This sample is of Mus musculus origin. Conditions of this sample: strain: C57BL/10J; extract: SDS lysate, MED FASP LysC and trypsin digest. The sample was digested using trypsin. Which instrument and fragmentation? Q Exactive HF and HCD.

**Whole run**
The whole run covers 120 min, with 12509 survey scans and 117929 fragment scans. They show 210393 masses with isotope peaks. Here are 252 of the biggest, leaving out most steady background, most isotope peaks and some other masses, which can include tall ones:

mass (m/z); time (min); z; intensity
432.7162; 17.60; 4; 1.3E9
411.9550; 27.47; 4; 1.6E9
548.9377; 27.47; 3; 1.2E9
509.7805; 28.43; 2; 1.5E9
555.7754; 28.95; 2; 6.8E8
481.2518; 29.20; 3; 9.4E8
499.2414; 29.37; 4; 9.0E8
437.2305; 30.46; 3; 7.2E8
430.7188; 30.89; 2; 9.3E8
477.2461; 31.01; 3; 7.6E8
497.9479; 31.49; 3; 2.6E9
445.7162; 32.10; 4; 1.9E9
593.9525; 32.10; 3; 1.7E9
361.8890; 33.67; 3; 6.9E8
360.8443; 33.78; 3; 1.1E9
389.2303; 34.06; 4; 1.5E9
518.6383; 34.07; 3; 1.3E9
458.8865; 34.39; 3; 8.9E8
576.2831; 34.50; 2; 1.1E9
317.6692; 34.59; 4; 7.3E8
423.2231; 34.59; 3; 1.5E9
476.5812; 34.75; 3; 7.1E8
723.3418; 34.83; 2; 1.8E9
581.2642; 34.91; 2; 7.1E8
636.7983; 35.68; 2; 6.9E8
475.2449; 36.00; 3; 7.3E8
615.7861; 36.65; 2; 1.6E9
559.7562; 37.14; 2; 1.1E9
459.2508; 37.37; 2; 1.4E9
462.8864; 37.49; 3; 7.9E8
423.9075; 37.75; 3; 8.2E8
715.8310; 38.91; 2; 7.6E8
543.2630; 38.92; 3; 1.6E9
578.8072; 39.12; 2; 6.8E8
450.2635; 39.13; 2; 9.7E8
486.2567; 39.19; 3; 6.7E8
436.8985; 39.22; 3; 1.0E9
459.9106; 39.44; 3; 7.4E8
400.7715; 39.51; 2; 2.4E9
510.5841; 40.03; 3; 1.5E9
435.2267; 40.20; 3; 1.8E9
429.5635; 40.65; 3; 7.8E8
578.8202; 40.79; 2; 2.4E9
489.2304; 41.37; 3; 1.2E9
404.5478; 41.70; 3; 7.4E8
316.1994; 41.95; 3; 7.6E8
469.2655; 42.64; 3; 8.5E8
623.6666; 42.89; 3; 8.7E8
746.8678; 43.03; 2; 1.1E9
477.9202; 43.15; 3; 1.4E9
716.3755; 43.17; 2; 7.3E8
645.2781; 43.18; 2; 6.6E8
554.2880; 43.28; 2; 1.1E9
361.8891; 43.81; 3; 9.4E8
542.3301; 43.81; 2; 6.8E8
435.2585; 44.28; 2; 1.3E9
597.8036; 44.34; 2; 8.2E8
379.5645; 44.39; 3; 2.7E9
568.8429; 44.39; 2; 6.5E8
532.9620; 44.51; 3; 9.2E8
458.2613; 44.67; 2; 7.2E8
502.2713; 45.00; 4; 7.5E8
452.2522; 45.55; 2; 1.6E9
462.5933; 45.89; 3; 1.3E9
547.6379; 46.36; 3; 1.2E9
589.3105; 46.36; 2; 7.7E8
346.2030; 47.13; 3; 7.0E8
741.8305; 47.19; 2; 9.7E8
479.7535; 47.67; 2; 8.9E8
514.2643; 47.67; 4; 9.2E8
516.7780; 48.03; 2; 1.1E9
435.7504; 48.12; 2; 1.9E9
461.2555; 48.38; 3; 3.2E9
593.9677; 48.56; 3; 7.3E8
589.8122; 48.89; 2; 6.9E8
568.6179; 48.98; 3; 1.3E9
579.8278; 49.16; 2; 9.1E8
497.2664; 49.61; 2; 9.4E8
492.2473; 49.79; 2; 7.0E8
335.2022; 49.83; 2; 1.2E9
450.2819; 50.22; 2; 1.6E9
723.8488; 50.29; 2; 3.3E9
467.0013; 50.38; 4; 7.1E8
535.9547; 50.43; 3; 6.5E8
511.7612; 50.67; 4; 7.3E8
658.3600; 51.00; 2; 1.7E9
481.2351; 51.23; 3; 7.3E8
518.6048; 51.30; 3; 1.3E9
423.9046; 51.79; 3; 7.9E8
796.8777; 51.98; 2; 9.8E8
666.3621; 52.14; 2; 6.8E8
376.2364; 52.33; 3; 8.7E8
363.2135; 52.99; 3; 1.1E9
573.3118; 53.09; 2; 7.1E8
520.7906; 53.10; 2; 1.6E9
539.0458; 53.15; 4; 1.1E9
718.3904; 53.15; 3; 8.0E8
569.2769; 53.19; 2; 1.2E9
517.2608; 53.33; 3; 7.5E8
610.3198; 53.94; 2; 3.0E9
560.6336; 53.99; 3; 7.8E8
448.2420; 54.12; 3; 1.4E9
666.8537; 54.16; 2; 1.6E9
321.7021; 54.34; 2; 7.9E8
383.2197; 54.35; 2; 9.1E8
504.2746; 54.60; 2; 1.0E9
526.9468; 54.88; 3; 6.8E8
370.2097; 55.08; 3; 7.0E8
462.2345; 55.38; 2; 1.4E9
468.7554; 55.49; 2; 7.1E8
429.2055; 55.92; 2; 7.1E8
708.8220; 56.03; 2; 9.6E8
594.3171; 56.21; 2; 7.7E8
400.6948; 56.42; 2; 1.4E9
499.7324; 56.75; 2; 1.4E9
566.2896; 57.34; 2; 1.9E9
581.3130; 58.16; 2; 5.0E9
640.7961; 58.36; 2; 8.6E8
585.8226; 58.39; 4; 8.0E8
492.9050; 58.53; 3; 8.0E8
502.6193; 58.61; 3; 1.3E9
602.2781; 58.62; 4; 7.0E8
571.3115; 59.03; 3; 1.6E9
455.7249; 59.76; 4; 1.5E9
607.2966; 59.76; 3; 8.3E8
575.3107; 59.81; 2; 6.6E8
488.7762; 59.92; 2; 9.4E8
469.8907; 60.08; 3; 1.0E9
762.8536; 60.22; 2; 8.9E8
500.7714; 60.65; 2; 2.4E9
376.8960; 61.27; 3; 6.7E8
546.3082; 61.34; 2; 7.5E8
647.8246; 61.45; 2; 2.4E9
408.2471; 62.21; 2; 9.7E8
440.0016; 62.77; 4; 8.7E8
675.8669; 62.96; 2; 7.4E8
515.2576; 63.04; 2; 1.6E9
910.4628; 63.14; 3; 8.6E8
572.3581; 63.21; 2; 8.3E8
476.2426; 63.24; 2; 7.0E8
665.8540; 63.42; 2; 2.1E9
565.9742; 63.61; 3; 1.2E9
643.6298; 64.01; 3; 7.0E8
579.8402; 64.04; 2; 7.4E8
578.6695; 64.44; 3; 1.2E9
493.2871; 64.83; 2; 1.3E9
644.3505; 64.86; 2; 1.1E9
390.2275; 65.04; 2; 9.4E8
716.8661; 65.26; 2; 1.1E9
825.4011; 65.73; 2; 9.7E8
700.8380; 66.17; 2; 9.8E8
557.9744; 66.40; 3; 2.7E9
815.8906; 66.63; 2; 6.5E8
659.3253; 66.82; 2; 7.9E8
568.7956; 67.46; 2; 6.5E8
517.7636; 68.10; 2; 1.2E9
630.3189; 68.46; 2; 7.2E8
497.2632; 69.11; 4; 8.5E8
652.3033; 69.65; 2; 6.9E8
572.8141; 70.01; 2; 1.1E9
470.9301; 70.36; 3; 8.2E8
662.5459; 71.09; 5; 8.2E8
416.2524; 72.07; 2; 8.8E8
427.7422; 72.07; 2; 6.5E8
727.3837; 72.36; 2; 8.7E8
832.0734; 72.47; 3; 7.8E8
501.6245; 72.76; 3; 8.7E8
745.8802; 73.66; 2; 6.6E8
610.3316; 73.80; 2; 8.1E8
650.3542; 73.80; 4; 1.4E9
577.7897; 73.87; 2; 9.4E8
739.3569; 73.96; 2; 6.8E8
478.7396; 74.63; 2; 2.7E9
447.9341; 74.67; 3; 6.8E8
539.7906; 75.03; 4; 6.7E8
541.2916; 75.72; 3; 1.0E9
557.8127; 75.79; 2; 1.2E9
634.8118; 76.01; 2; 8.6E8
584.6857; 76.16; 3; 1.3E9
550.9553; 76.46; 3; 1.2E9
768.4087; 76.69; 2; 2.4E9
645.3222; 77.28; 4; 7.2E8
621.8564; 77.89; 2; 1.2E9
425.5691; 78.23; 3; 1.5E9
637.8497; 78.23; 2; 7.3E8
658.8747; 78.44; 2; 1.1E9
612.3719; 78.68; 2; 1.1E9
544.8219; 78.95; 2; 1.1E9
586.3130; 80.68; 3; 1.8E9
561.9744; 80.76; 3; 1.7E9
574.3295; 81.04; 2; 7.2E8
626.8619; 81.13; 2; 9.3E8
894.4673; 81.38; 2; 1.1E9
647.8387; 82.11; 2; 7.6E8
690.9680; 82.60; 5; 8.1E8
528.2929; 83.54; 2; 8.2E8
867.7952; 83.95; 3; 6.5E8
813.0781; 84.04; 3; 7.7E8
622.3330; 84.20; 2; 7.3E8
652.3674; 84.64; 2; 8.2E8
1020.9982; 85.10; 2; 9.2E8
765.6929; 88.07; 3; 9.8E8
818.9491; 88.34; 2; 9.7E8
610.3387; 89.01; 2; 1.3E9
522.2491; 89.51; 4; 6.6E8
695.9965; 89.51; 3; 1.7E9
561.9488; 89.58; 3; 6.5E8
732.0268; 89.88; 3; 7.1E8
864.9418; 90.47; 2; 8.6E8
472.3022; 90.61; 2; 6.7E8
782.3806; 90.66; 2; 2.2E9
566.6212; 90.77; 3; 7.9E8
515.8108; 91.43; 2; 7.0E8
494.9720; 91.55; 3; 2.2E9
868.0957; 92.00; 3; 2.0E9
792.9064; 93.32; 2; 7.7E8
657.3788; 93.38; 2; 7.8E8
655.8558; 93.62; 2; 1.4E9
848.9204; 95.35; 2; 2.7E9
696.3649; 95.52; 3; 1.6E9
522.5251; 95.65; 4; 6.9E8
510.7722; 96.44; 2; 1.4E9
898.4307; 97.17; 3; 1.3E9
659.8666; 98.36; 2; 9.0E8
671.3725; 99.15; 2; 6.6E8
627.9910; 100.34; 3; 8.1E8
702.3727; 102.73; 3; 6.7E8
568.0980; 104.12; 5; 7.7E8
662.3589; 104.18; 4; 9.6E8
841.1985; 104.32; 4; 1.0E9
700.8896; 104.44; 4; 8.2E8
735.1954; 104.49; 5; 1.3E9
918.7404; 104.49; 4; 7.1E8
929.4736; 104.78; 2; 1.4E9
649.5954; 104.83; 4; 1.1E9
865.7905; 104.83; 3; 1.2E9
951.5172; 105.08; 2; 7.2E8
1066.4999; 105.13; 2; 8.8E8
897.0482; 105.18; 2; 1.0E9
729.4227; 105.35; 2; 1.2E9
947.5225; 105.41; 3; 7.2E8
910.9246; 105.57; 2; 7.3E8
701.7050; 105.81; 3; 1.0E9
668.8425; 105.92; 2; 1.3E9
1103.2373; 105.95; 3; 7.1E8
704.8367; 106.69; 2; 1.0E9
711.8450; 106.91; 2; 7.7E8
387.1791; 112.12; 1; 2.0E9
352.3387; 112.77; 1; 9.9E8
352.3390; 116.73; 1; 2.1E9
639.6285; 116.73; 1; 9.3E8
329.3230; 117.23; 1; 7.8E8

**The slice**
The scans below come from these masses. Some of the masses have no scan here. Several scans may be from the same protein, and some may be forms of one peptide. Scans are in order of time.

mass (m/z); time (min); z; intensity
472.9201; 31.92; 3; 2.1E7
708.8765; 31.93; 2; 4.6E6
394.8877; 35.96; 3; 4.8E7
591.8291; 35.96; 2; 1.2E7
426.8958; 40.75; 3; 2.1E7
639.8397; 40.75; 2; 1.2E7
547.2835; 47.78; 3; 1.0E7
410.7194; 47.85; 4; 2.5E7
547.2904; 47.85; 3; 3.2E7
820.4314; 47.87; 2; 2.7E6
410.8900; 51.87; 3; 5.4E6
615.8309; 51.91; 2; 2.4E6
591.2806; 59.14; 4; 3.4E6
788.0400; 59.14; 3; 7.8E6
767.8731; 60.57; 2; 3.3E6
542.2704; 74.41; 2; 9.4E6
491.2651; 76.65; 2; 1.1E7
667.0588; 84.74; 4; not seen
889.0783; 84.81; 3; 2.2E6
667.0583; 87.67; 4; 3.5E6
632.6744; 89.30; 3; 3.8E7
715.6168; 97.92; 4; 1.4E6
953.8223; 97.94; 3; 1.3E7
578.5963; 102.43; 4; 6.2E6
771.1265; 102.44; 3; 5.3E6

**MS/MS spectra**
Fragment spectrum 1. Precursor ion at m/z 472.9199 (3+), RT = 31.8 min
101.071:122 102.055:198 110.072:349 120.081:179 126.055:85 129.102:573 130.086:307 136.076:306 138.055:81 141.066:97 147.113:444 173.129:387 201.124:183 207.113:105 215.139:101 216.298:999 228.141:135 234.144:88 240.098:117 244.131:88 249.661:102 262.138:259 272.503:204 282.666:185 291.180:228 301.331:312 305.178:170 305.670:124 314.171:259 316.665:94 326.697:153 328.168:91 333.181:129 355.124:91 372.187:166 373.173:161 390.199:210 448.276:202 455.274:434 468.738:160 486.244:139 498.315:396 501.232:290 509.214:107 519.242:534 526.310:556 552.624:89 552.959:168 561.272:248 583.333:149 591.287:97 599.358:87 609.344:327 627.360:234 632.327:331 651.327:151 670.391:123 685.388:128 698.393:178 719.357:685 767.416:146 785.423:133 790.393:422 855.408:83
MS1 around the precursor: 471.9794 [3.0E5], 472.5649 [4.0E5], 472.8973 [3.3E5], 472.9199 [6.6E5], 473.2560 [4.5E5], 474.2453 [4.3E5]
Peaks accounted for: 147.113 = y1 +K, 262.138 = y2 +D, 390.199 = y3 +Q, 519.242 = y4 +E, 632.327 = y5 +L, 316.665 = y5 2+, 719.357 = y6 +S, 790.393 = y7 +A, 228.141 = b2 +AR, 455.274 = b4 +LN, 526.310 = b5 +A, 627.360 = b6 +T, 698.393 = b7 +A, 785.423 = b8 +S, 129.102 = y1-H2O, 130.086 = y1-NH3, 244.131 = y2-H2O, 372.187 = y3-H2O, 373.173 = y3-NH3, 501.232 = y4-H2O, 609.344 = b6-H2O, 305.178 = b6-H2O 2+, 305.670 = b6-NH3 2+, 767.416 = b8-H2O, 498.315 = a5, 599.358 = a6, 173.129 = int(SL-CO), 201.124 = int(SL), 101.071 = imm Q, 102.055 = imm E
Top hit: ARLNATASLEQDK
Posterior probability: 99%
Protein: Wolframin (Wfs1, P56695)

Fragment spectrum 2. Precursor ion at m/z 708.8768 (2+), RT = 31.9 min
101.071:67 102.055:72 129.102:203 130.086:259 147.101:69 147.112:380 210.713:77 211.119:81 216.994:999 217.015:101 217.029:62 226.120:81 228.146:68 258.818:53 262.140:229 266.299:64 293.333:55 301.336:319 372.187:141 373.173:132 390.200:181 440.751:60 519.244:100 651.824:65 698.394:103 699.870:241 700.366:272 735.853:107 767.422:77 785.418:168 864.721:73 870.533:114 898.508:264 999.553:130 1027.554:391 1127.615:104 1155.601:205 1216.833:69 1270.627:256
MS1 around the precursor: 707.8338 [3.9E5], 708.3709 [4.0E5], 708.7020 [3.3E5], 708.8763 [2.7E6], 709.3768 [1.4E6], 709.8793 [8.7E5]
Same neutral mass as scan 1, at another charge and at about the same time. Shared peaks include that scan's b2, b7, b8, y1, y2, y3 and y4.
Peaks accounted for: 147.112 = y1 +K, 262.140 = y2 +D, 390.200 = y3 +Q, 519.244 = y4 +E, 228.146 = b2 +AR, 698.394 = b7, 785.418 = b8 +S, 898.508 = b9 +L, 1027.554 = b10 +E, 1155.601 = b11 +Q, 1270.627 = b12 +D, 129.102 = y1-H2O, 130.086 = y1-NH3, 372.187 = y3-H2O, 373.173 = y3-NH3, 211.119 = b2-NH3, 767.422 = b8-H2O, 440.751 = b9-H2O 2+, 999.553 = a10, 1127.615 = a11, 699.870 = parent-H2O 2+, 700.366 = parent-NH3 2+, 101.071 = imm Q, 102.055 = imm E
Top hit: ARLNATASLEQDK
Posterior probability: 99%
Protein: Wolframin (Wfs1, P56695)

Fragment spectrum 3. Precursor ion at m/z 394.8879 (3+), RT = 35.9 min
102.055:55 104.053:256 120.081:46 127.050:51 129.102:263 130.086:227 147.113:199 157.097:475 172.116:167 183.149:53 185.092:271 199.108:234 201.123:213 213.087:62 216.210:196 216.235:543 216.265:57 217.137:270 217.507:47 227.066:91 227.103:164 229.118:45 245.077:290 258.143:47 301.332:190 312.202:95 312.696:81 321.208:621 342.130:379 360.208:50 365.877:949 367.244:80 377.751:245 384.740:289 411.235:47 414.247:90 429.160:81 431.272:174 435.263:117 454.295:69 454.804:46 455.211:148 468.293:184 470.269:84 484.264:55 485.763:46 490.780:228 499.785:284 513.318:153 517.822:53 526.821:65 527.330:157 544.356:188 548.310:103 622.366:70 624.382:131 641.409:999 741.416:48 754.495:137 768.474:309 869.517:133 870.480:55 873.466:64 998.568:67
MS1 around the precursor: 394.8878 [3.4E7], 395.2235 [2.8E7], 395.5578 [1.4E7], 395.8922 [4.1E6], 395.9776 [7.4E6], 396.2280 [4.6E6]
Peaks accounted for: 147.113 = y1 +K, 431.272 = y3 +RQ, 544.356 = y4 +L, 641.409 = y5 +P, 321.208 = y5 2+, 754.495 = y6 +L, 377.751 = y6 2+, 869.517 = y7 +D, 435.263 = y7 2+, 998.568 = y8 +E, 499.785 = y8 2+, 548.310 = y9 2+ +P, 365.877 = y9 3+, 185.092 = b2 +SP, 429.160 = b4 +ED, 129.102 = y1-H2O, 130.086 = y1-NH3, 258.143 = y2-NH3, 414.247 = y3-NH3, 527.330 = y4-NH3, 624.382 = y5-NH3, 312.696 = y5-NH3 2+, 490.780 = y8-H2O 2+, 157.097 = a2, 199.108 = int(PE-CO), 201.123 = int(DL-CO), 227.066 = int(ED-H2O), 227.103 = int(PE), 229.118 = int(DL), 245.077 = int(ED), 342.130 = int(PED), 367.244 = int(PLR), 455.211 = int(PEDL), 102.055 = imm E
Top hit: SPEDLPLRQK
Posterior probability: 99%
Protein: Wolframin (Wfs1, P56695)

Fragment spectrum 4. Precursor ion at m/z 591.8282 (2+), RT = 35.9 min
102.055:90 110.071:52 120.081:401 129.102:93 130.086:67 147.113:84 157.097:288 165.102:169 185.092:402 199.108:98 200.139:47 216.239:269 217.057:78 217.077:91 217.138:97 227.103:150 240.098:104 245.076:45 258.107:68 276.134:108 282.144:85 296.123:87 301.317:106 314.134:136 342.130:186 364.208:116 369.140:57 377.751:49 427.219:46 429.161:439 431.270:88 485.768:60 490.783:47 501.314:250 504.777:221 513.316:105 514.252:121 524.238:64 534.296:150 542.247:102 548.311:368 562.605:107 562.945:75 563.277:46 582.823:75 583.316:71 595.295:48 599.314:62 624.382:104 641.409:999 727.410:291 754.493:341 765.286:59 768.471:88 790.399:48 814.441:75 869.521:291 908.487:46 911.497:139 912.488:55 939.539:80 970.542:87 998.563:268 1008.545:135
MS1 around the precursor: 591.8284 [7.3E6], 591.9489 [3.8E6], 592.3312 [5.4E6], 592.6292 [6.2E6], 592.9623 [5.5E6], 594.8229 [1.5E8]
Same neutral mass as scan 3, in a different charge state and at about the same time. The peaks in common include that scan's y1, y3, y5, y6, y6 2+, y7, y8 and y9 2+.
Peaks accounted for: 147.113 = y1 +K, 431.270 = y3 +RQ, 641.409 = y5 +PL, 754.493 = y6 +L, 377.751 = y6 2+, 869.521 = y7 +D, 998.563 = y8 +E, 548.311 = y9 2+ +P, 185.092 = b2 +SP, 314.134 = b3 +E, 429.161 = b4 +D, 542.247 = b5 +L, 908.487 = b8 +PLR, 129.102 = y1-H2O, 130.086 = y1-NH3, 624.382 = y5-NH3, 490.783 = y8-H2O 2+, 296.123 = b3-H2O, 524.238 = b5-H2O, 157.097 = a2, 514.252 = a5, 582.823 = parent-H2O 2+, 583.316 = parent-NH3 2+, 199.108 = int(PE-CO), 227.103 = int(PE), 245.076 = int(ED), 342.130 = int(PED), 102.055 = imm E
Top hit: SPEDLPLRQK
Posterior probability: 99%
Protein: Wolframin (Wfs1, P56695)
Likely also present: FQEQECPPSPEPTRK, charge 3, m/z 591.62; its peaks: 276.134 = b2, 501.314 = y4, 727.410 = y6, 765.286 = b6, 814.441 = y7, 911.497 = y8, 1008.545 = y9

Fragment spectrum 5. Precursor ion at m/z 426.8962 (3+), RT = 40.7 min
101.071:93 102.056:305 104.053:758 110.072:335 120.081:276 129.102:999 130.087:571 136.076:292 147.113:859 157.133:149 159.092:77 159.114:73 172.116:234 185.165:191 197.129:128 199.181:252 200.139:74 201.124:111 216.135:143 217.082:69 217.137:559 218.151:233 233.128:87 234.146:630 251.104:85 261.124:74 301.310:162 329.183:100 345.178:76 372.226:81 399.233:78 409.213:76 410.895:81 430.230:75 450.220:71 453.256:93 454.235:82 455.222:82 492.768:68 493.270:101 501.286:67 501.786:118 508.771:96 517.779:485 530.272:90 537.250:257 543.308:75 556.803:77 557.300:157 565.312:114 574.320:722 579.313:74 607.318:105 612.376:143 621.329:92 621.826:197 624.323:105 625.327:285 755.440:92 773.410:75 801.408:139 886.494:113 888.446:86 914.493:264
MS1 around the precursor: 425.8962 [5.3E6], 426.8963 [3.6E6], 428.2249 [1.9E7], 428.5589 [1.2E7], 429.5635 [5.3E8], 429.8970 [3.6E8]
Peaks accounted for: 147.113 = y1 +K, 234.146 = y2 +S, 450.220 = y4 +SE, 537.250 = y5 +S, 453.256 = y8 2+ +RLV, 517.779 = y9 2+ +E, 574.320 = y10 2+ +L, 530.272 = b4, 129.102 = y1-H2O, 130.087 = y1-NH3, 216.135 = y2-H2O, 345.178 = y3-H2O, 508.771 = y9-H2O 2+, 565.312 = y10-H2O 2+, 217.137 = a2, 217.082 = int(SE), 399.233 = int(LER), 102.056 = imm E, 104.053 = imm M
Top hit: MLERLVSSESK
Posterior probability: 99%
Protein: Wolframin (Wfs1, P56695)

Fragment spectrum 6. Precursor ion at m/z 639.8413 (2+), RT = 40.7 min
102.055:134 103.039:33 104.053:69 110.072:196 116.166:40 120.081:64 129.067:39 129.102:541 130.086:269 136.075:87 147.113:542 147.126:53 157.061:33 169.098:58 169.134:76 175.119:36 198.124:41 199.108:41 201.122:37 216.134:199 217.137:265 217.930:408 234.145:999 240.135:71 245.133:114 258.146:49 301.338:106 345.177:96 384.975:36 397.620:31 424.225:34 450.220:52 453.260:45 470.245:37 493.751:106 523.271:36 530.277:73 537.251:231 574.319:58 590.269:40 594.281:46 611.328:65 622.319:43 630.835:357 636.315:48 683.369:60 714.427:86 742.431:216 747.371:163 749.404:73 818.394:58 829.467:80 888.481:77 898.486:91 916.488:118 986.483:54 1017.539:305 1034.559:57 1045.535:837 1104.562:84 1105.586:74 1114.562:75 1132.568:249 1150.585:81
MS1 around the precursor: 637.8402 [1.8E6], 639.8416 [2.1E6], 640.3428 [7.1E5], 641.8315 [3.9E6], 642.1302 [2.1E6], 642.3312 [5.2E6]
The same neutral mass as scan 5, at another charge and at about the same time. Shared peaks include that scan's b4, y1, y2, y4, y5, y8 2+ and y10 2+.
Peaks accounted for: 147.113 = y1 +K, 234.145 = y2 +S, 450.220 = y4 +SE, 537.251 = y5 +S, 636.315 = y6 +V, 749.404 = y7 +L, 453.260 = y8 2+ +R, 574.319 = y10 2+ +LE, 245.133 = b2 +ML, 530.277 = b4 +ER, 742.431 = b6 +LV, 829.467 = b7 +S, 916.488 = b8 +S, 1045.535 = b9 +E, 523.271 = b9 2+, 1132.568 = b10 +S, 129.102 = y1-H2O, 130.086 = y1-NH3, 216.134 = y2-H2O, 345.177 = y3-H2O, 888.481 = y8-NH3, 898.486 = b8-H2O, 1114.562 = b10-H2O, 217.137 = a2, 1017.539 = a9, 630.835 = parent-H2O 2+, 102.055 = imm E, 104.053 = imm M
Top hit: MLERLVSSESK
Posterior probability: 99%
Protein: Wolframin (Wfs1, P56695)

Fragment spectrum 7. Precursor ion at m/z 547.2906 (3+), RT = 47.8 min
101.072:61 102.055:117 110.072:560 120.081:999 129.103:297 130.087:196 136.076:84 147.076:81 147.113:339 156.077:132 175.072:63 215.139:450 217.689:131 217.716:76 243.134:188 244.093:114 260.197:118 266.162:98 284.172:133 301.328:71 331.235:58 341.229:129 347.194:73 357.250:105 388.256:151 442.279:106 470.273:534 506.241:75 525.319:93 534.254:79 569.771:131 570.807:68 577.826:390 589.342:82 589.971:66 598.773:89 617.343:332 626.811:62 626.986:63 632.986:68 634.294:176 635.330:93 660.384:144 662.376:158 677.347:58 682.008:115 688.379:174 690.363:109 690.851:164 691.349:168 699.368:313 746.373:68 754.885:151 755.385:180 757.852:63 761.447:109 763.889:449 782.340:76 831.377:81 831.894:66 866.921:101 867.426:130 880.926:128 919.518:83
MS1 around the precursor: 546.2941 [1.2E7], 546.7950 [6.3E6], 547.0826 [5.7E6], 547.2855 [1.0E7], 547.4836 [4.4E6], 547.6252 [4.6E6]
Peaks accounted for: 147.113 = y1 +K, 260.197 = y2 +L, 331.235 = y3 +A, 388.256 = y4 +G, 525.319 = y5 +H, 577.826 = y10 2+, 699.368 = y12 2+ +QD, 763.889 = y13 2+ +E, 243.134 = b2 +IE, 626.811 = b10 2+, 129.103 = y1-H2O, 130.087 = y1-NH3, 690.363 = y12-H2O 2+, 690.851 = y12-NH3 2+, 754.885 = y13-H2O 2+, 215.139 = a2, 101.072 = imm Q, 102.055 = imm E, 110.072 = imm H, 691.349 = y12-NH3 2+ 13C, 755.385 = y13-H2O 2+ 13C
Top hit: IEQDWRSTVHGALK
Posterior probability: 99%
Protein: Wolframin (Wfs1, P56695)

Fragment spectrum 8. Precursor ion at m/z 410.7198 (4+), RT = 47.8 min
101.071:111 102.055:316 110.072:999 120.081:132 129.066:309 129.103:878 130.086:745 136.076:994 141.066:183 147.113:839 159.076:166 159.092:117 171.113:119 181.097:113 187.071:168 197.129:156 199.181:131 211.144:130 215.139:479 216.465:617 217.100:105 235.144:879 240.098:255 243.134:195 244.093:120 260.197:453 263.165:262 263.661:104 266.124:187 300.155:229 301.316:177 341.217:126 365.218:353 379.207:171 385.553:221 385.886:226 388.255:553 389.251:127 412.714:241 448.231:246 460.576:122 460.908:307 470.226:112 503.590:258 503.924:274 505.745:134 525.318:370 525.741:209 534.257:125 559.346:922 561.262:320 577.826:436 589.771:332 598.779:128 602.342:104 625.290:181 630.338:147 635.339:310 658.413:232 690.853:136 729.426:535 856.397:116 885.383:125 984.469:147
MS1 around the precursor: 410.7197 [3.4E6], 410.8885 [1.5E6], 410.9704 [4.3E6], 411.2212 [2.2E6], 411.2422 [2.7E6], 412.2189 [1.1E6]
Same neutral mass as scan 7, in a different charge state and at about the same time. Shared peaks include scan 7's b2, y1, y2, y4, y5 and y10 2+.
Peaks accounted for: 147.113 = y1 +K, 260.197 = y2 +L, 388.255 = y4 +GA, 525.318 = y5 +H, 577.826 = y10 2+, 385.553 = y10 3+, 635.339 = y11 2+ +D, 243.134 = b2 +IE, 129.103 = y1-H2O, 130.086 = y1-NH3, 690.853 = y12-NH3 2+, 215.139 = a2, 266.124 = int(HGA), 379.207 = int(HGAL), 101.071 = imm Q, 102.055 = imm E, 110.072 = imm H, 159.092 = imm W, 385.886 = y10 3+ 13C
Top hit: IEQDWRSTVHGALK
Posterior probability: 99%
Protein: Wolframin (Wfs1, P56695)

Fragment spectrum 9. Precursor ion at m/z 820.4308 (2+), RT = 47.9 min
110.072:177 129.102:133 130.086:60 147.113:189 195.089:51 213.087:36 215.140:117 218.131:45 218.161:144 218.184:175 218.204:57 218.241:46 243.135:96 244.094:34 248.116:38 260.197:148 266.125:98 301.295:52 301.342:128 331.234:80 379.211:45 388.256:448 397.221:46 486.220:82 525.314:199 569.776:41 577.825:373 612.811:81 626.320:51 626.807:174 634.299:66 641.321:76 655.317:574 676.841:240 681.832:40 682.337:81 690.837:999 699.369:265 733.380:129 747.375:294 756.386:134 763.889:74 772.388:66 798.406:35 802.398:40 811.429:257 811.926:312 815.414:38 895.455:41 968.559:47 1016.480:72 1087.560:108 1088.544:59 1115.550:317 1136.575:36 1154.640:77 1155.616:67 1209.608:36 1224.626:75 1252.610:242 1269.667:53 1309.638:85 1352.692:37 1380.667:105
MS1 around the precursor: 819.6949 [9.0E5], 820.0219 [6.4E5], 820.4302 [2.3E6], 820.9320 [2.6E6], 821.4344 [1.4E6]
Same neutral mass as scan 7, at another charge and at about the same time. Shared peaks include scan 7's y1, y2, y3, y4, y5, y10 2+, y12 2+ and y13 2+.
Peaks accounted for: 147.113 = y1 +K, 260.197 = y2 +L, 331.234 = y3 +A, 388.256 = y4 +G, 525.314 = y5 +H, 968.559 = y9, 1154.640 = y10 +W, 577.825 = y10 2+, 1269.667 = y11 +D, 699.369 = y12 2+ +Q, 763.889 = y13 2+ +E, 243.135 = b2 +IE, 486.220 = b4 +QD, 1016.480 = b8, 1115.550 = b9 +V, 1252.610 = b10 +H, 626.807 = b10 2+, 1309.638 = b11 +G, 655.317 = b11 2+, 1380.667 = b12 +A, 690.837 = b12 2+, 747.375 = b13 2+ +L, 129.102 = y1-H2O, 130.086 = y1-NH3, 681.832 = b12-H2O 2+, 215.140 = a2, 1087.560 = a9, 811.429 = parent-H2O 2+, 811.926 = parent-NH3 2+, 195.089 = int(HG), 244.094 = int(QD), 266.125 = int(HGA), 379.211 = int(HGAL), 110.072 = imm H
Top hit: IEQDWRSTVHGALK
Posterior probability: 99%
Protein: Wolframin (Wfs1, P56695)

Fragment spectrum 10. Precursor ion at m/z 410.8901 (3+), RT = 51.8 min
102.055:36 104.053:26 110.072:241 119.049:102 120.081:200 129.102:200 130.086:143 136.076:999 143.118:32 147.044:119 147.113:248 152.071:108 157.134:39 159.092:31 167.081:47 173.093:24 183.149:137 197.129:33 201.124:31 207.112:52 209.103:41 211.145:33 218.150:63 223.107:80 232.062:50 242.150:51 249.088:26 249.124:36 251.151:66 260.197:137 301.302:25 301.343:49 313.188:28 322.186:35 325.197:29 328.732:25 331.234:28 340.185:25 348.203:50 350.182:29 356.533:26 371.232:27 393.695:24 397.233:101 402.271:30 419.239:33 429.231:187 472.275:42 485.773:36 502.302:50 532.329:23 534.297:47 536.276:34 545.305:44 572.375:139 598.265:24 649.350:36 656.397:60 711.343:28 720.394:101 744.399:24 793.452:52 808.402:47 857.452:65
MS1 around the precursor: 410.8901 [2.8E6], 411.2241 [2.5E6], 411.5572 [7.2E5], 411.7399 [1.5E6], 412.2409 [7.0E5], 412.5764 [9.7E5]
Peaks accounted for: 147.113 = y1 +K, 260.197 = y2 +I, 536.276 = y4 +M[Oxidation]E, 649.350 = y5 +I, 720.394 = y6 +A, 857.452 = y7 +H, 429.231 = y7 2+, 485.773 = y8 2+ +L, 534.297 = y9 2+ +P, 356.533 = y9 3+, 348.203 = b6 2+, 129.102 = y1-H2O, 130.086 = y1-NH3, 371.232 = y3-H2O, 472.275 = y4-CH4SO, 656.397 = y6-CH4SO, 793.452 = y7-CH4SO, 397.233 = y7-CH4SO 2+, 502.302 = y9-CH4SO 2+, 183.149 = int(PL-CO), 209.103 = int(HA), 211.145 = int(PL), 251.151 = int(LH), 322.186 = int(LHA), 419.239 = int(PLHA), 102.055 = imm E, 104.053 = imm M, 110.072 = imm H, 136.076 = imm Y
Top hit: YPLHAIM[Oxidation]EIK
Posterior probability: 99%
Protein: Wolframin (Wfs1, P56695)

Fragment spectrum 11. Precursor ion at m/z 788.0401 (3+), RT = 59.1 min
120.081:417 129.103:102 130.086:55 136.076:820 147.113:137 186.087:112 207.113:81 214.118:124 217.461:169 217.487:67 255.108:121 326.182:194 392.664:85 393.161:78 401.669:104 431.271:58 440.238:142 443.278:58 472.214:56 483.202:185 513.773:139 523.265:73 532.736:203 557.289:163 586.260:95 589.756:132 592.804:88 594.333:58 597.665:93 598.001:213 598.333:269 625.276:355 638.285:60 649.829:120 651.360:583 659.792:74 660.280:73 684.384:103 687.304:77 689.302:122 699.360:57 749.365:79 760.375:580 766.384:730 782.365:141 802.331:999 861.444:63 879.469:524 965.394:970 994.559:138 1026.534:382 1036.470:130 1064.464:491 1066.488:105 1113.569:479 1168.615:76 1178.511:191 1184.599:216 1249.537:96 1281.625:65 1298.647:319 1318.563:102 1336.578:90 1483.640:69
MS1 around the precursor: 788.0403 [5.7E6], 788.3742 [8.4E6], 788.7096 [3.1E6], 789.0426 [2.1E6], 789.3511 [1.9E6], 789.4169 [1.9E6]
Peaks accounted for: 147.113 = y1 +K, 431.271 = y3 +RQ, 594.333 = y4 +Y, 651.360 = y5 +G, 326.182 = y5 2+, 766.384 = y6 +D, 879.469 = y7 +I, 440.238 = y7 2+, 1026.534 = y8 +F, 513.773 = y8 2+, 1113.569 = y9 +S, 557.289 = y9 2+, 1184.599 = y10 +A, 592.804 = y10 2+, 1298.647 = y11 +N, 649.829 = y11 2+, 699.360 = y12 2+ +V, 472.214 = b4, 586.260 = b5 +N, 687.304 = b6 +T, 802.331 = b7 +D, 401.669 = b7 2+, 965.394 = b8 +Y, 483.202 = b8 2+, 1064.464 = b9 +V, 532.736 = b9 2+, 1178.511 = b10 +N, 589.756 = b10 2+, 1249.537 = b11 +A, 625.276 = b11 2+, 1336.578 = b12 +S, 1483.640 = b13 +F, 129.103 = y1-H2O, 130.086 = y1-NH3, 749.365 = y6-NH3, 1281.625 = y11-NH3, 1066.488 = y18-NH3 2+, 392.664 = b7-H2O 2+, 393.161 = b7-NH3 2+, 1318.563 = b12-H2O, 659.792 = b12-H2O 2+, 660.280 = b12-NH3 2+, 1036.470 = a9, 782.365 = parent-NH3 3+, 186.087 = int(NA), 214.118 = int(VN), 120.081 = imm F, 136.076 = imm Y
Top hit: RGEENTDYVNASFIDGYRQK
Posterior probability: 99%
Protein: Receptor-type tyrosine-protein phosphatase alpha (Ptpra, P18052)

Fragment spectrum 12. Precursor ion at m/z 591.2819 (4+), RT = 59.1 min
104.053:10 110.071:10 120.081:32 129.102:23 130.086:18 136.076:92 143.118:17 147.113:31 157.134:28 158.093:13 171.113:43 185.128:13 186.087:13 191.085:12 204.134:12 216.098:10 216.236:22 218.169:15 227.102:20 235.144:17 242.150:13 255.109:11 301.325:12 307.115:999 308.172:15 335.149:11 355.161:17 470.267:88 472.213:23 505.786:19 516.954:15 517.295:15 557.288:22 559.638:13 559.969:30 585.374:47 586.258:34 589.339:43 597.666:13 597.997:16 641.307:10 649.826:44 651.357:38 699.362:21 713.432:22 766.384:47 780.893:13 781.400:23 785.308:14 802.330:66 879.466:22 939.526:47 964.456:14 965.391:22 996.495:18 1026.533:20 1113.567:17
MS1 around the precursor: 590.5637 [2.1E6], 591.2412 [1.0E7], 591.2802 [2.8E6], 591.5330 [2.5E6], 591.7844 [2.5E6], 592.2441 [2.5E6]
The same neutral mass as scan 11, in a different charge state and at about the same time. Recurring here: scan 11's y5, y6, y7, y8, y9, y9 2+, y11 2+ and y12 2+.
Peaks accounted for: 147.113 = y1 +K, 651.357 = y5, 766.384 = y6 +D, 879.466 = y7 +I, 1026.533 = y8 +F, 1113.567 = y9 +S, 557.288 = y9 2+, 649.826 = y11 2+ +NA, 699.362 = y12 2+ +V, 780.893 = y13 2+ +Y, 472.213 = b4, 586.258 = b5 +N, 802.330 = b7 +TD, 965.391 = b8 +Y, 129.102 = y1-H2O, 130.086 = y1-NH3, 641.307 = y11-NH3 2+, 335.149 = b6-H2O 2+, 785.308 = b7-NH3, 120.081 = imm F, 136.076 = imm Y, 781.400 = y13 2+ 13C
Top hit: RGEENTDYVNASFIDGYRQK
Posterior probability: 99%
Protein: Receptor-type tyrosine-protein phosphatase alpha (Ptpra, P18052)
Likely also present: GLAPEQPVTLR, charge 2, m/z 590.84; its peaks: 171.113 = b2, 242.150 = b3, 585.374 = y5, 713.432 = y6, 939.526 = y8

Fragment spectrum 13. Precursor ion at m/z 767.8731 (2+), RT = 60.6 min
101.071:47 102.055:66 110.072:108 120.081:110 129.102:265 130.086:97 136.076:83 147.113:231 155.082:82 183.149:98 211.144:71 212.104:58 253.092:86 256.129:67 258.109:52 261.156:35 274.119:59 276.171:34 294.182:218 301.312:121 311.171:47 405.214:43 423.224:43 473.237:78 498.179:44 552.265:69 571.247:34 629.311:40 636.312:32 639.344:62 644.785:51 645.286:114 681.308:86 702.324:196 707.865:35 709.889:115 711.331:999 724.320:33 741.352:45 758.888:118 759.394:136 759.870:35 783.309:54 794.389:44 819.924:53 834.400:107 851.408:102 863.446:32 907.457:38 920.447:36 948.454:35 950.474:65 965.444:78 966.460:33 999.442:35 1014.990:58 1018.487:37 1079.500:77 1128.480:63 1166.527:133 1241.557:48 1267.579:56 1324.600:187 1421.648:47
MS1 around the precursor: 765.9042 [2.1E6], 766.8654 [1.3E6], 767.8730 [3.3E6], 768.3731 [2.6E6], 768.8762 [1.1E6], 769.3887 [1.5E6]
Peaks accounted for: 147.113 = y1 +K, 294.182 = y2 +F, 423.224 = y3 +E, 552.265 = y4 +E, 681.308 = y5 +E, 794.389 = y6 +L, 851.408 = y7 +G, 965.444 = y8 +N, 1079.500 = y9 +N, 1166.527 = y10 +S, 1267.579 = y11 +T, 1324.600 = y12 +G, 1421.648 = y13 +P, 711.331 = y13 2+, 211.144 = b2 +IP, 741.352 = b8, 1241.557 = b12, 129.102 = y1-H2O, 130.086 = y1-NH3, 276.171 = y2-H2O, 405.214 = y3-H2O, 702.324 = y13-H2O 2+, 724.320 = b8-NH3, 966.460 = b10-NH3, 183.149 = a2, 155.082 = int(PG), 256.129 = int(PGT), 571.247 = int(PGTSNN), 102.055 = imm E, 120.081 = imm F
Top hit: IPGTSNNGLEEEFK
Posterior probability: 99%
Protein: Receptor-type tyrosine-protein phosphatase alpha (Ptpra, P18052)

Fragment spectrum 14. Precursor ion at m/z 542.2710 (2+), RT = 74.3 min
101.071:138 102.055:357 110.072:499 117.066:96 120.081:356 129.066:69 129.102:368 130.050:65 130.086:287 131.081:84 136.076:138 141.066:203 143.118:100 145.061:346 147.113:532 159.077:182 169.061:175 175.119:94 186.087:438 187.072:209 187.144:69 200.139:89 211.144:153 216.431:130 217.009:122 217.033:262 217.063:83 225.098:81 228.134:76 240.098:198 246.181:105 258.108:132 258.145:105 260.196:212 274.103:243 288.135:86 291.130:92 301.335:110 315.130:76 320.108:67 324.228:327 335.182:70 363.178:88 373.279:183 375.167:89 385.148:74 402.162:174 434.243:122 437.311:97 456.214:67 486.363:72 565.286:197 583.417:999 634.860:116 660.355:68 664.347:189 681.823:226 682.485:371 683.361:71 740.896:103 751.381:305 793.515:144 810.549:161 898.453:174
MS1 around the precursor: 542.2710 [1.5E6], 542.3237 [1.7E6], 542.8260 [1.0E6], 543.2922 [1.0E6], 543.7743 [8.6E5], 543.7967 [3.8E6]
Peaks accounted for: 147.113 = y1 +K, 246.181 = y2 +V, 434.243 = y4 +GM, 565.286 = y5 +M, 664.347 = y6 +V, 751.381 = y7 +S, 898.453 = y8 +F, 186.087 = b2 +AN, 129.102 = y1-H2O, 130.086 = y1-NH3, 169.061 = b2-NH3, 288.135 = int(VMG), 320.108 = int(MGM), 375.167 = int(SVMG), 120.081 = imm F
Top hit: ANFSVMGMVK
Posterior probability: 99%
Protein: Wolframin (Wfs1, P56695)
Likely also present: SGEQVPLLLK, charge 2, m/z 542.32; its peaks: 145.061 = b2, 260.196 = y2, 274.103 = b3, 373.279 = y3, 402.162 = b4, 486.363 = y4, 583.417 = y5, 682.485 = y6, 810.549 = y7

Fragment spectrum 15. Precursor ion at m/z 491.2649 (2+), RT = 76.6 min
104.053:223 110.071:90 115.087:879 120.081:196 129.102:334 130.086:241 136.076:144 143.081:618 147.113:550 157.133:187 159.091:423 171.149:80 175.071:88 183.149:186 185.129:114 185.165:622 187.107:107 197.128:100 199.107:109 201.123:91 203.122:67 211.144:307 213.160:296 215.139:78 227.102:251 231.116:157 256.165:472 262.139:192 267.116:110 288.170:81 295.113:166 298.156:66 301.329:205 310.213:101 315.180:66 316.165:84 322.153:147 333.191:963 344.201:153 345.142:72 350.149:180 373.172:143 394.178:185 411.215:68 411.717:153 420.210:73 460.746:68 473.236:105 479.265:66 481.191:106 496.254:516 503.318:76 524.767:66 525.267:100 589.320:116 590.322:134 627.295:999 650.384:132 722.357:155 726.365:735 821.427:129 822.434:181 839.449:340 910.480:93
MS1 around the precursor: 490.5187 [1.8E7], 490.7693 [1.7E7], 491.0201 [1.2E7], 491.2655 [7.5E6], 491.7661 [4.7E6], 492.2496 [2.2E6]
Peaks accounted for: 147.113 = y1 +K, 333.191 = y2 +W, 496.254 = y3 +Y, 627.295 = y4 +M, 726.365 = y5 +V, 839.449 = y6 +L, 910.480 = y7 +A, 143.081 = b2 +AA, 256.165 = b3 +L, 129.102 = y1-H2O, 130.086 = y1-NH3, 315.180 = y2-H2O, 316.165 = y2-NH3, 411.717 = y6-NH3 2+, 115.087 = a2, 157.133 = int(AL-CO), 185.129 = int(AL), 185.165 = int(LV-CO), 203.122 = int(VM-CO), 213.160 = int(LV), 231.116 = int(VM), 267.116 = int(MY-CO), 295.113 = int(MY), 322.153 = int(YW-CO), 344.201 = int(LVM), 350.149 = int(YW), 394.178 = int(VMY), 481.191 = int(MYW), 104.053 = imm M, 136.076 = imm Y, 159.091 = imm W
Top hit: AALVMYWK
Posterior probability: 99%
Protein: Wolframin (Wfs1, P56695)

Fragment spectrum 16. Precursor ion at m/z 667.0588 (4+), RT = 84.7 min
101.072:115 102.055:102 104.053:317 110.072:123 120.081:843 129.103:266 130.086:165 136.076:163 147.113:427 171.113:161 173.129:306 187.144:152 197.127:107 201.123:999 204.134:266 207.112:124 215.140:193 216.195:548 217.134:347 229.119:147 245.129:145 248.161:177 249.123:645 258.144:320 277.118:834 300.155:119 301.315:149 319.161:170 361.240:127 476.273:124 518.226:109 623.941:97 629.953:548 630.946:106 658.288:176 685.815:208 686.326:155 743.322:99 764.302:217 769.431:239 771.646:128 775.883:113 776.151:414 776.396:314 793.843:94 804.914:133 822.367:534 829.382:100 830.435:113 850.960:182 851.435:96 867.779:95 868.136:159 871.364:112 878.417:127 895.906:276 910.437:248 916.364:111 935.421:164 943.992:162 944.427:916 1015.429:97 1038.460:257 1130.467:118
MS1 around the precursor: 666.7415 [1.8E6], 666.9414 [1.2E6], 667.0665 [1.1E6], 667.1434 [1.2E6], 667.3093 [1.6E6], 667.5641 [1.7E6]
Peaks accounted for: 147.113 = y1 +K, 248.161 = y2 +T, 361.240 = y3 +I, 476.273 = y4 +D, 685.815 = y12 2+, 822.367 = y15 2+ +GTN[Deamidated], 895.906 = y16 2+ +F, 944.427 = y17 2+ +P, 629.953 = y17 3+, 1038.460 = y19 2+ +GM, 277.118 = b2 +FE, 129.103 = y1-H2O, 130.086 = y1-NH3, 935.421 = y17-H2O 2+, 249.123 = a2, 173.129 = int(TV-CO), 187.144 = int(IT-CO), 197.127 = int(IT-H2O), 201.123 = int(TV), 215.140 = int(IT), 217.134 = int(PF-CO), 229.119 = int(DI), 245.129 = int(PF), 258.144 = int(TVG), 518.226 = int(PFGTN[Deamidated]), 102.055 = imm E, 104.053 = imm M, 110.072 = imm H, 120.081 = imm F
Top hit: FEITVGMPFGTN[Deamidated]GNRGHEEDDITK
Posterior probability: 95%
Protein: Wolframin (Wfs1, P56695)

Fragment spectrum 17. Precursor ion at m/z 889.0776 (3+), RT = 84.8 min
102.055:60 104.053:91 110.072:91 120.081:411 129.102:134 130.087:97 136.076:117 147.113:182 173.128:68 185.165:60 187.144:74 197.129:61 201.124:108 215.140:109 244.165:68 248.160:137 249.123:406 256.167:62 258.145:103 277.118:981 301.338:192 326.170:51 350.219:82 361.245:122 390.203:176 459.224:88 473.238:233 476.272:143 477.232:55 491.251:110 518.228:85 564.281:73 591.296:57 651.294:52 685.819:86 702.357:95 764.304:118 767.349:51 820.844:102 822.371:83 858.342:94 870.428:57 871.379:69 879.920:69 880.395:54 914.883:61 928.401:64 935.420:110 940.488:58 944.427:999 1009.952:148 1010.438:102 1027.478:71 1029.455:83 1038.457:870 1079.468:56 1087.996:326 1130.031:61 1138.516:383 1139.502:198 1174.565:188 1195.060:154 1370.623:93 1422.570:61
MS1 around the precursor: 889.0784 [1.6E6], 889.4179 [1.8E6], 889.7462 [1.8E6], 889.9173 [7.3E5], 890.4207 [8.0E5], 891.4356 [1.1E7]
The same neutral mass as scan 16, in a different charge state and at about the same time. Shared peaks include scan 16's y1, y2, y3, y4, y12 2+, y15 2+, y17 2+ and y19 2+.
Peaks accounted for: 147.113 = y1 +K, 248.160 = y2 +T, 361.245 = y3 +I, 476.272 = y4 +D, 591.296 = y5 +D, 1370.623 = y12, 685.819 = y12 2+, 822.371 = y15 2+ +GTN[Deamidated], 944.427 = y17 2+ +PF, 1009.952 = y18 2+ +M, 1038.457 = y19 2+ +G, 1087.996 = y20 2+ +V, 1138.516 = y21 2+ +T, 1195.060 = y22 2+ +I, 277.118 = b2 +FE, 390.203 = b3 +I, 491.251 = b4 +T, 129.102 = y1-H2O, 130.087 = y1-NH3, 935.420 = y17-H2O 2+, 473.238 = b4-H2O, 1029.455 = b19-NH3 2+, 249.123 = a2, 173.128 = int(TV-CO), 187.144 = int(IT-CO), 197.129 = int(IT-H2O), 201.124 = int(TV), 215.140 = int(IT), 258.145 = int(TVG), 518.228 = int(PFGTN[Deamidated]), 102.055 = imm E, 104.053 = imm M, 110.072 = imm H, 120.081 = imm F
Top hit: FEITVGMPFGTN[Deamidated]GNRGHEEDDITK
Posterior probability: 95%
Protein: Wolframin (Wfs1, P56695)

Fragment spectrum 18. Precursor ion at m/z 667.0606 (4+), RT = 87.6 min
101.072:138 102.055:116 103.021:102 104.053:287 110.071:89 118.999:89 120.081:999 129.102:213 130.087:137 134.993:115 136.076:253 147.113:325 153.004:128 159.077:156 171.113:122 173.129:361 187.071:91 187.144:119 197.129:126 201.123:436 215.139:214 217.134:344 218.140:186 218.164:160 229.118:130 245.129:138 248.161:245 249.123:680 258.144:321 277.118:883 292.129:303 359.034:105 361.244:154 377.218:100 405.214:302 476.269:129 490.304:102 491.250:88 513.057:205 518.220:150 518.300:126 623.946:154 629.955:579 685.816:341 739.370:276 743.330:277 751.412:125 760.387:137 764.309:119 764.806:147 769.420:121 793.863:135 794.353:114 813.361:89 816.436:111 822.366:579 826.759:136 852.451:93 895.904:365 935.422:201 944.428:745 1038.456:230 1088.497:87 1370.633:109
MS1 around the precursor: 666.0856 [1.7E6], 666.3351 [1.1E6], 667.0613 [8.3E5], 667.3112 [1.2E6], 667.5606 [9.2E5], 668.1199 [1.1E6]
The same neutral mass as scan 17, at another charge, but 3 min later. Shared peaks include that scan's y2, y3, y4, y12, y12 2+, y15 2+, y17 2+ and y19 2+.
Peaks accounted for: 147.113 = y1 +K, 248.161 = y2 +T, 361.244 = y3 +I, 476.269 = y4 +D, 1370.633 = y12, 685.816 = y12 2+, 743.330 = y13 2+ +N[Deamidated], 793.863 = y14 2+ +T, 822.366 = y15 2+ +G, 895.904 = y16 2+ +F, 944.428 = y17 2+ +P, 629.955 = y17 3+, 1038.456 = y19 2+ +GM, 277.118 = b2 +FE, 491.250 = b4 +IT, 129.102 = y1-H2O, 130.087 = y1-NH3, 813.361 = y15-H2O 2+, 935.422 = y17-H2O 2+, 249.123 = a2, 159.077 = int(GT), 173.129 = int(TV-CO), 187.144 = int(IT-CO), 197.129 = int(IT-H2O), 201.123 = int(TV), 215.139 = int(IT), 217.134 = int(PF-CO), 229.118 = int(DI), 245.129 = int(PF), 258.144 = int(TVG), 102.055 = imm E, 104.053 = imm M, 110.071 = imm H, 120.081 = imm F
Top hit: FEITVGMPFGTN[Deamidated]GNRGHEEDDITK
Posterior probability: 99%
Protein: Wolframin (Wfs1, P56695)

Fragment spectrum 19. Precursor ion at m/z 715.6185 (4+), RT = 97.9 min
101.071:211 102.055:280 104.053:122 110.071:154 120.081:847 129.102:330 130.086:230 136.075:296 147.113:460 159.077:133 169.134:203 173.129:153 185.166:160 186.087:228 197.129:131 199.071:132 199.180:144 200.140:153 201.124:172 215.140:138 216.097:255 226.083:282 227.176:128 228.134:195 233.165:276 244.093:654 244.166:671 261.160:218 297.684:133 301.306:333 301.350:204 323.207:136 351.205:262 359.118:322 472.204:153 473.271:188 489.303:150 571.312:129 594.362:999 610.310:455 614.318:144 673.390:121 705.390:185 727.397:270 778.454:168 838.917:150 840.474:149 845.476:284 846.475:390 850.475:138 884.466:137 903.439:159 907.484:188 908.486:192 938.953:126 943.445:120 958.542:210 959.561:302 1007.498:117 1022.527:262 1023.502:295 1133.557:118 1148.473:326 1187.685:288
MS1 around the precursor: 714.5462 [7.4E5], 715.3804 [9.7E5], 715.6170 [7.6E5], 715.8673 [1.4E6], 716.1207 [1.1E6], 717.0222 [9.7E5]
Peaks accounted for: 147.113 = y1 +K, 244.166 = y2 +P, 594.362 = y6, 297.684 = y6 2+, 850.475 = y9 +GAQ, 1022.527 = y11 +DG, 228.134 = b2 +QV, 614.318 = b6, 727.397 = b7 +L, 840.474 = b8 +L, 129.102 = y1-H2O, 130.086 = y1-NH3, 705.390 = y7-NH3, 1133.557 = y12-NH3, 101.071 = a1, 200.140 = a2, 186.087 = int(GGA), 351.205 = int(PGPV), 102.055 = imm E
Top hit: QVAVSELLENVGQVNEQDGGAQPGPVPK
Posterior probability: 90%
Protein: Wolframin (Wfs1, P56695)

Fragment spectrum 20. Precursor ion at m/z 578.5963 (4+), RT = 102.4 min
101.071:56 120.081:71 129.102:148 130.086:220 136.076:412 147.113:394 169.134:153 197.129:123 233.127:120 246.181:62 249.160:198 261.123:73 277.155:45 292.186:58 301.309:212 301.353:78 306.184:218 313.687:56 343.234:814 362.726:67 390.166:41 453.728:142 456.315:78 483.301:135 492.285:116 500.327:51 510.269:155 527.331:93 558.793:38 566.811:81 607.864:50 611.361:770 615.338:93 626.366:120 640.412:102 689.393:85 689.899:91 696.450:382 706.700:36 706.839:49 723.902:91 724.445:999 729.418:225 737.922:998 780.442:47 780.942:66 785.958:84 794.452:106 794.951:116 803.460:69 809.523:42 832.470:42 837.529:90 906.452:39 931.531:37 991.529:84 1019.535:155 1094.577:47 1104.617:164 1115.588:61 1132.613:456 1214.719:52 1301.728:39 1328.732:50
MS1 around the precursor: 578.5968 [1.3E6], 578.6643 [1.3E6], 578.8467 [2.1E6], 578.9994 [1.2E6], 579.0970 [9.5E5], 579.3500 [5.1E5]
Peaks accounted for: 147.113 = y1 +K, 246.181 = y2 +V, 343.234 = y3 +P, 456.315 = y4 +I, 1214.719 = y10, 607.864 = y10 2+, 689.393 = y11 2+ +Y, 737.922 = y12 2+ +P, 492.285 = y12 3+, 483.301 = b4, 611.361 = b5 +Q, 306.184 = b5 2+, 724.445 = b6 +I, 362.726 = b6 2+, 837.529 = b7 +I, 129.102 = y1-H2O, 130.086 = y1-NH3, 729.418 = y12-NH3 2+, 785.958 = y13-NH3 2+, 696.450 = a6, 169.134 = int(PV-CO), 197.129 = int(PV), 233.127 = int(PY-CO), 261.123 = int(PY), 390.166 = int(PYE), 101.071 = imm Q, 120.081 = imm F, 136.076 = imm Y, 689.899 = y11 2+ 13C
Top hit: NRVLQIIPYEFNRVIIPVK
Posterior probability: 99%
Protein: Receptor-type tyrosine-protein phosphatase alpha (Ptpra, P18052)

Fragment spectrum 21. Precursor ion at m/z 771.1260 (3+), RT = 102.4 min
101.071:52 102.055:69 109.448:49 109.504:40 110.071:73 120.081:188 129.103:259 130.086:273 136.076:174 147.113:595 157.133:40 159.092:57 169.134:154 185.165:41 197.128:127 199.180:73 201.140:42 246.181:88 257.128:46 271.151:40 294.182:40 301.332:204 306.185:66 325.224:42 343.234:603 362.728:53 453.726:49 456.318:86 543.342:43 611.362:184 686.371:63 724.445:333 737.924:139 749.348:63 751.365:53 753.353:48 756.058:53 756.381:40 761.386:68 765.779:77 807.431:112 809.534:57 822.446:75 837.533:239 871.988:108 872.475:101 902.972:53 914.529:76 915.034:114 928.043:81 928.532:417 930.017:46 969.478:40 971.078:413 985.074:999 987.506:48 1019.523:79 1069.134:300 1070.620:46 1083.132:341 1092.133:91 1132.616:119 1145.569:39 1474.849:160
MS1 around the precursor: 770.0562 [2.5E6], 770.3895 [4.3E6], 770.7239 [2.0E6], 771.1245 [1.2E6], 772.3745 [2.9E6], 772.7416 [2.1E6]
Same neutral mass as scan 20, at another charge and at about the same time. The peaks in common include that scan's b6, b6 2+, b7, y1, y2, y3, y4 and y12 2+.
Peaks accounted for: 147.113 = y1 +K, 246.181 = y2 +V, 343.234 = y3 +P, 456.318 = y4 +I, 543.342 = y9 2+, 1474.849 = y12 +PYE, 737.924 = y12 2+, 915.034 = y15 2+ +QII, 271.151 = b2 +NR, 611.362 = b5 +VLQ, 306.185 = b5 2+, 724.445 = b6 +I, 362.728 = b6 2+, 837.533 = b7 +I, 822.446 = b13 2+, 871.988 = b14 2+ +V, 928.532 = b15 2+ +I, 985.074 = b16 2+ +I, 1083.132 = b18 2+ +PV, 129.103 = y1-H2O, 130.086 = y1-NH3, 325.224 = y3-H2O, 809.534 = a7, 169.134 = int(PV-CO), 197.128 = int(PV), 101.071 = imm Q, 102.055 = imm E, 120.081 = imm F, 136.076 = imm Y
Top hit: NRVLQIIPYEFNRVIIPVK
Posterior probability: 99%
Protein: Receptor-type tyrosine-protein phosphatase alpha (Ptpra, P18052)

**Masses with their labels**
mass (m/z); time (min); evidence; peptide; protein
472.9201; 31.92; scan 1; ARLNATASLEQDK; Wfs1
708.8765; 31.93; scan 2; ARLNATASLEQDK; Wfs1
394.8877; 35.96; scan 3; SPEDLPLRQK; Wfs1
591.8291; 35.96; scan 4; SPEDLPLRQK; Wfs1
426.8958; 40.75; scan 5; MLERLVSSESK; Wfs1
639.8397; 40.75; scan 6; MLERLVSSESK; Wfs1
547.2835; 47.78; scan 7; IEQDWRSTVHGALK; Wfs1
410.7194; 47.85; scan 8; IEQDWRSTVHGALK; Wfs1
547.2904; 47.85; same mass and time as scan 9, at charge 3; IEQDWRSTVHGALK; Wfs1
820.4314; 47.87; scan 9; IEQDWRSTVHGALK; Wfs1
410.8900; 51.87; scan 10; YPLHAIM[Oxidation]EIK; Wfs1
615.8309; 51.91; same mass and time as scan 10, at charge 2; YPLHAIM[Oxidation]EIK; Wfs1
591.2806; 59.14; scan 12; RGEENTDYVNASFIDGYRQK; Ptpra
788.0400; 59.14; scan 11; RGEENTDYVNASFIDGYRQK; Ptpra
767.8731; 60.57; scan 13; IPGTSNNGLEEEFK; Ptpra
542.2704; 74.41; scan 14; ANFSVMGMVK; Wfs1
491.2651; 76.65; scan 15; AALVMYWK; Wfs1
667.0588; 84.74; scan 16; FEITVGMPFGTN[Deamidated]GNRGHEEDDITK; Wfs1
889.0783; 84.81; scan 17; FEITVGMPFGTN[Deamidated]GNRGHEEDDITK; Wfs1
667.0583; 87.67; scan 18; FEITVGMPFGTN[Deamidated]GNRGHEEDDITK; Wfs1
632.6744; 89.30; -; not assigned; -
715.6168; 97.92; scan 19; QVAVSELLENVGQVNEQDGGAQPGPVPK; Wfs1
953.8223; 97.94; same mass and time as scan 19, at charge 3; QVAVSELLENVGQVNEQDGGAQPGPVPK; Wfs1
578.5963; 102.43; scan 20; NRVLQIIPYEFNRVIIPVK; Ptpra
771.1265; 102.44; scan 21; NRVLQIIPYEFNRVIIPVK; Ptpra

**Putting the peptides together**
- Scans 1, 2, 3, 4, 5, 6, 7, 8, 9, 10, 14, 15, 16, 17, 18 and 19: 9 peptides of Wolframin (Wfs1, P56695). These scans cover residues 25-37, 180-187, 195-222, 230-240, 280-289, 293-302, 618-627, 777-800 and 863-876 of its 890 residues.
- Scans 11, 12, 13, 20 and 21: 3 peptides of Receptor-type tyrosine-protein phosphatase alpha (Ptpra, P18052). These scans cover residues 552-565 and 589-627 of its 829 residues.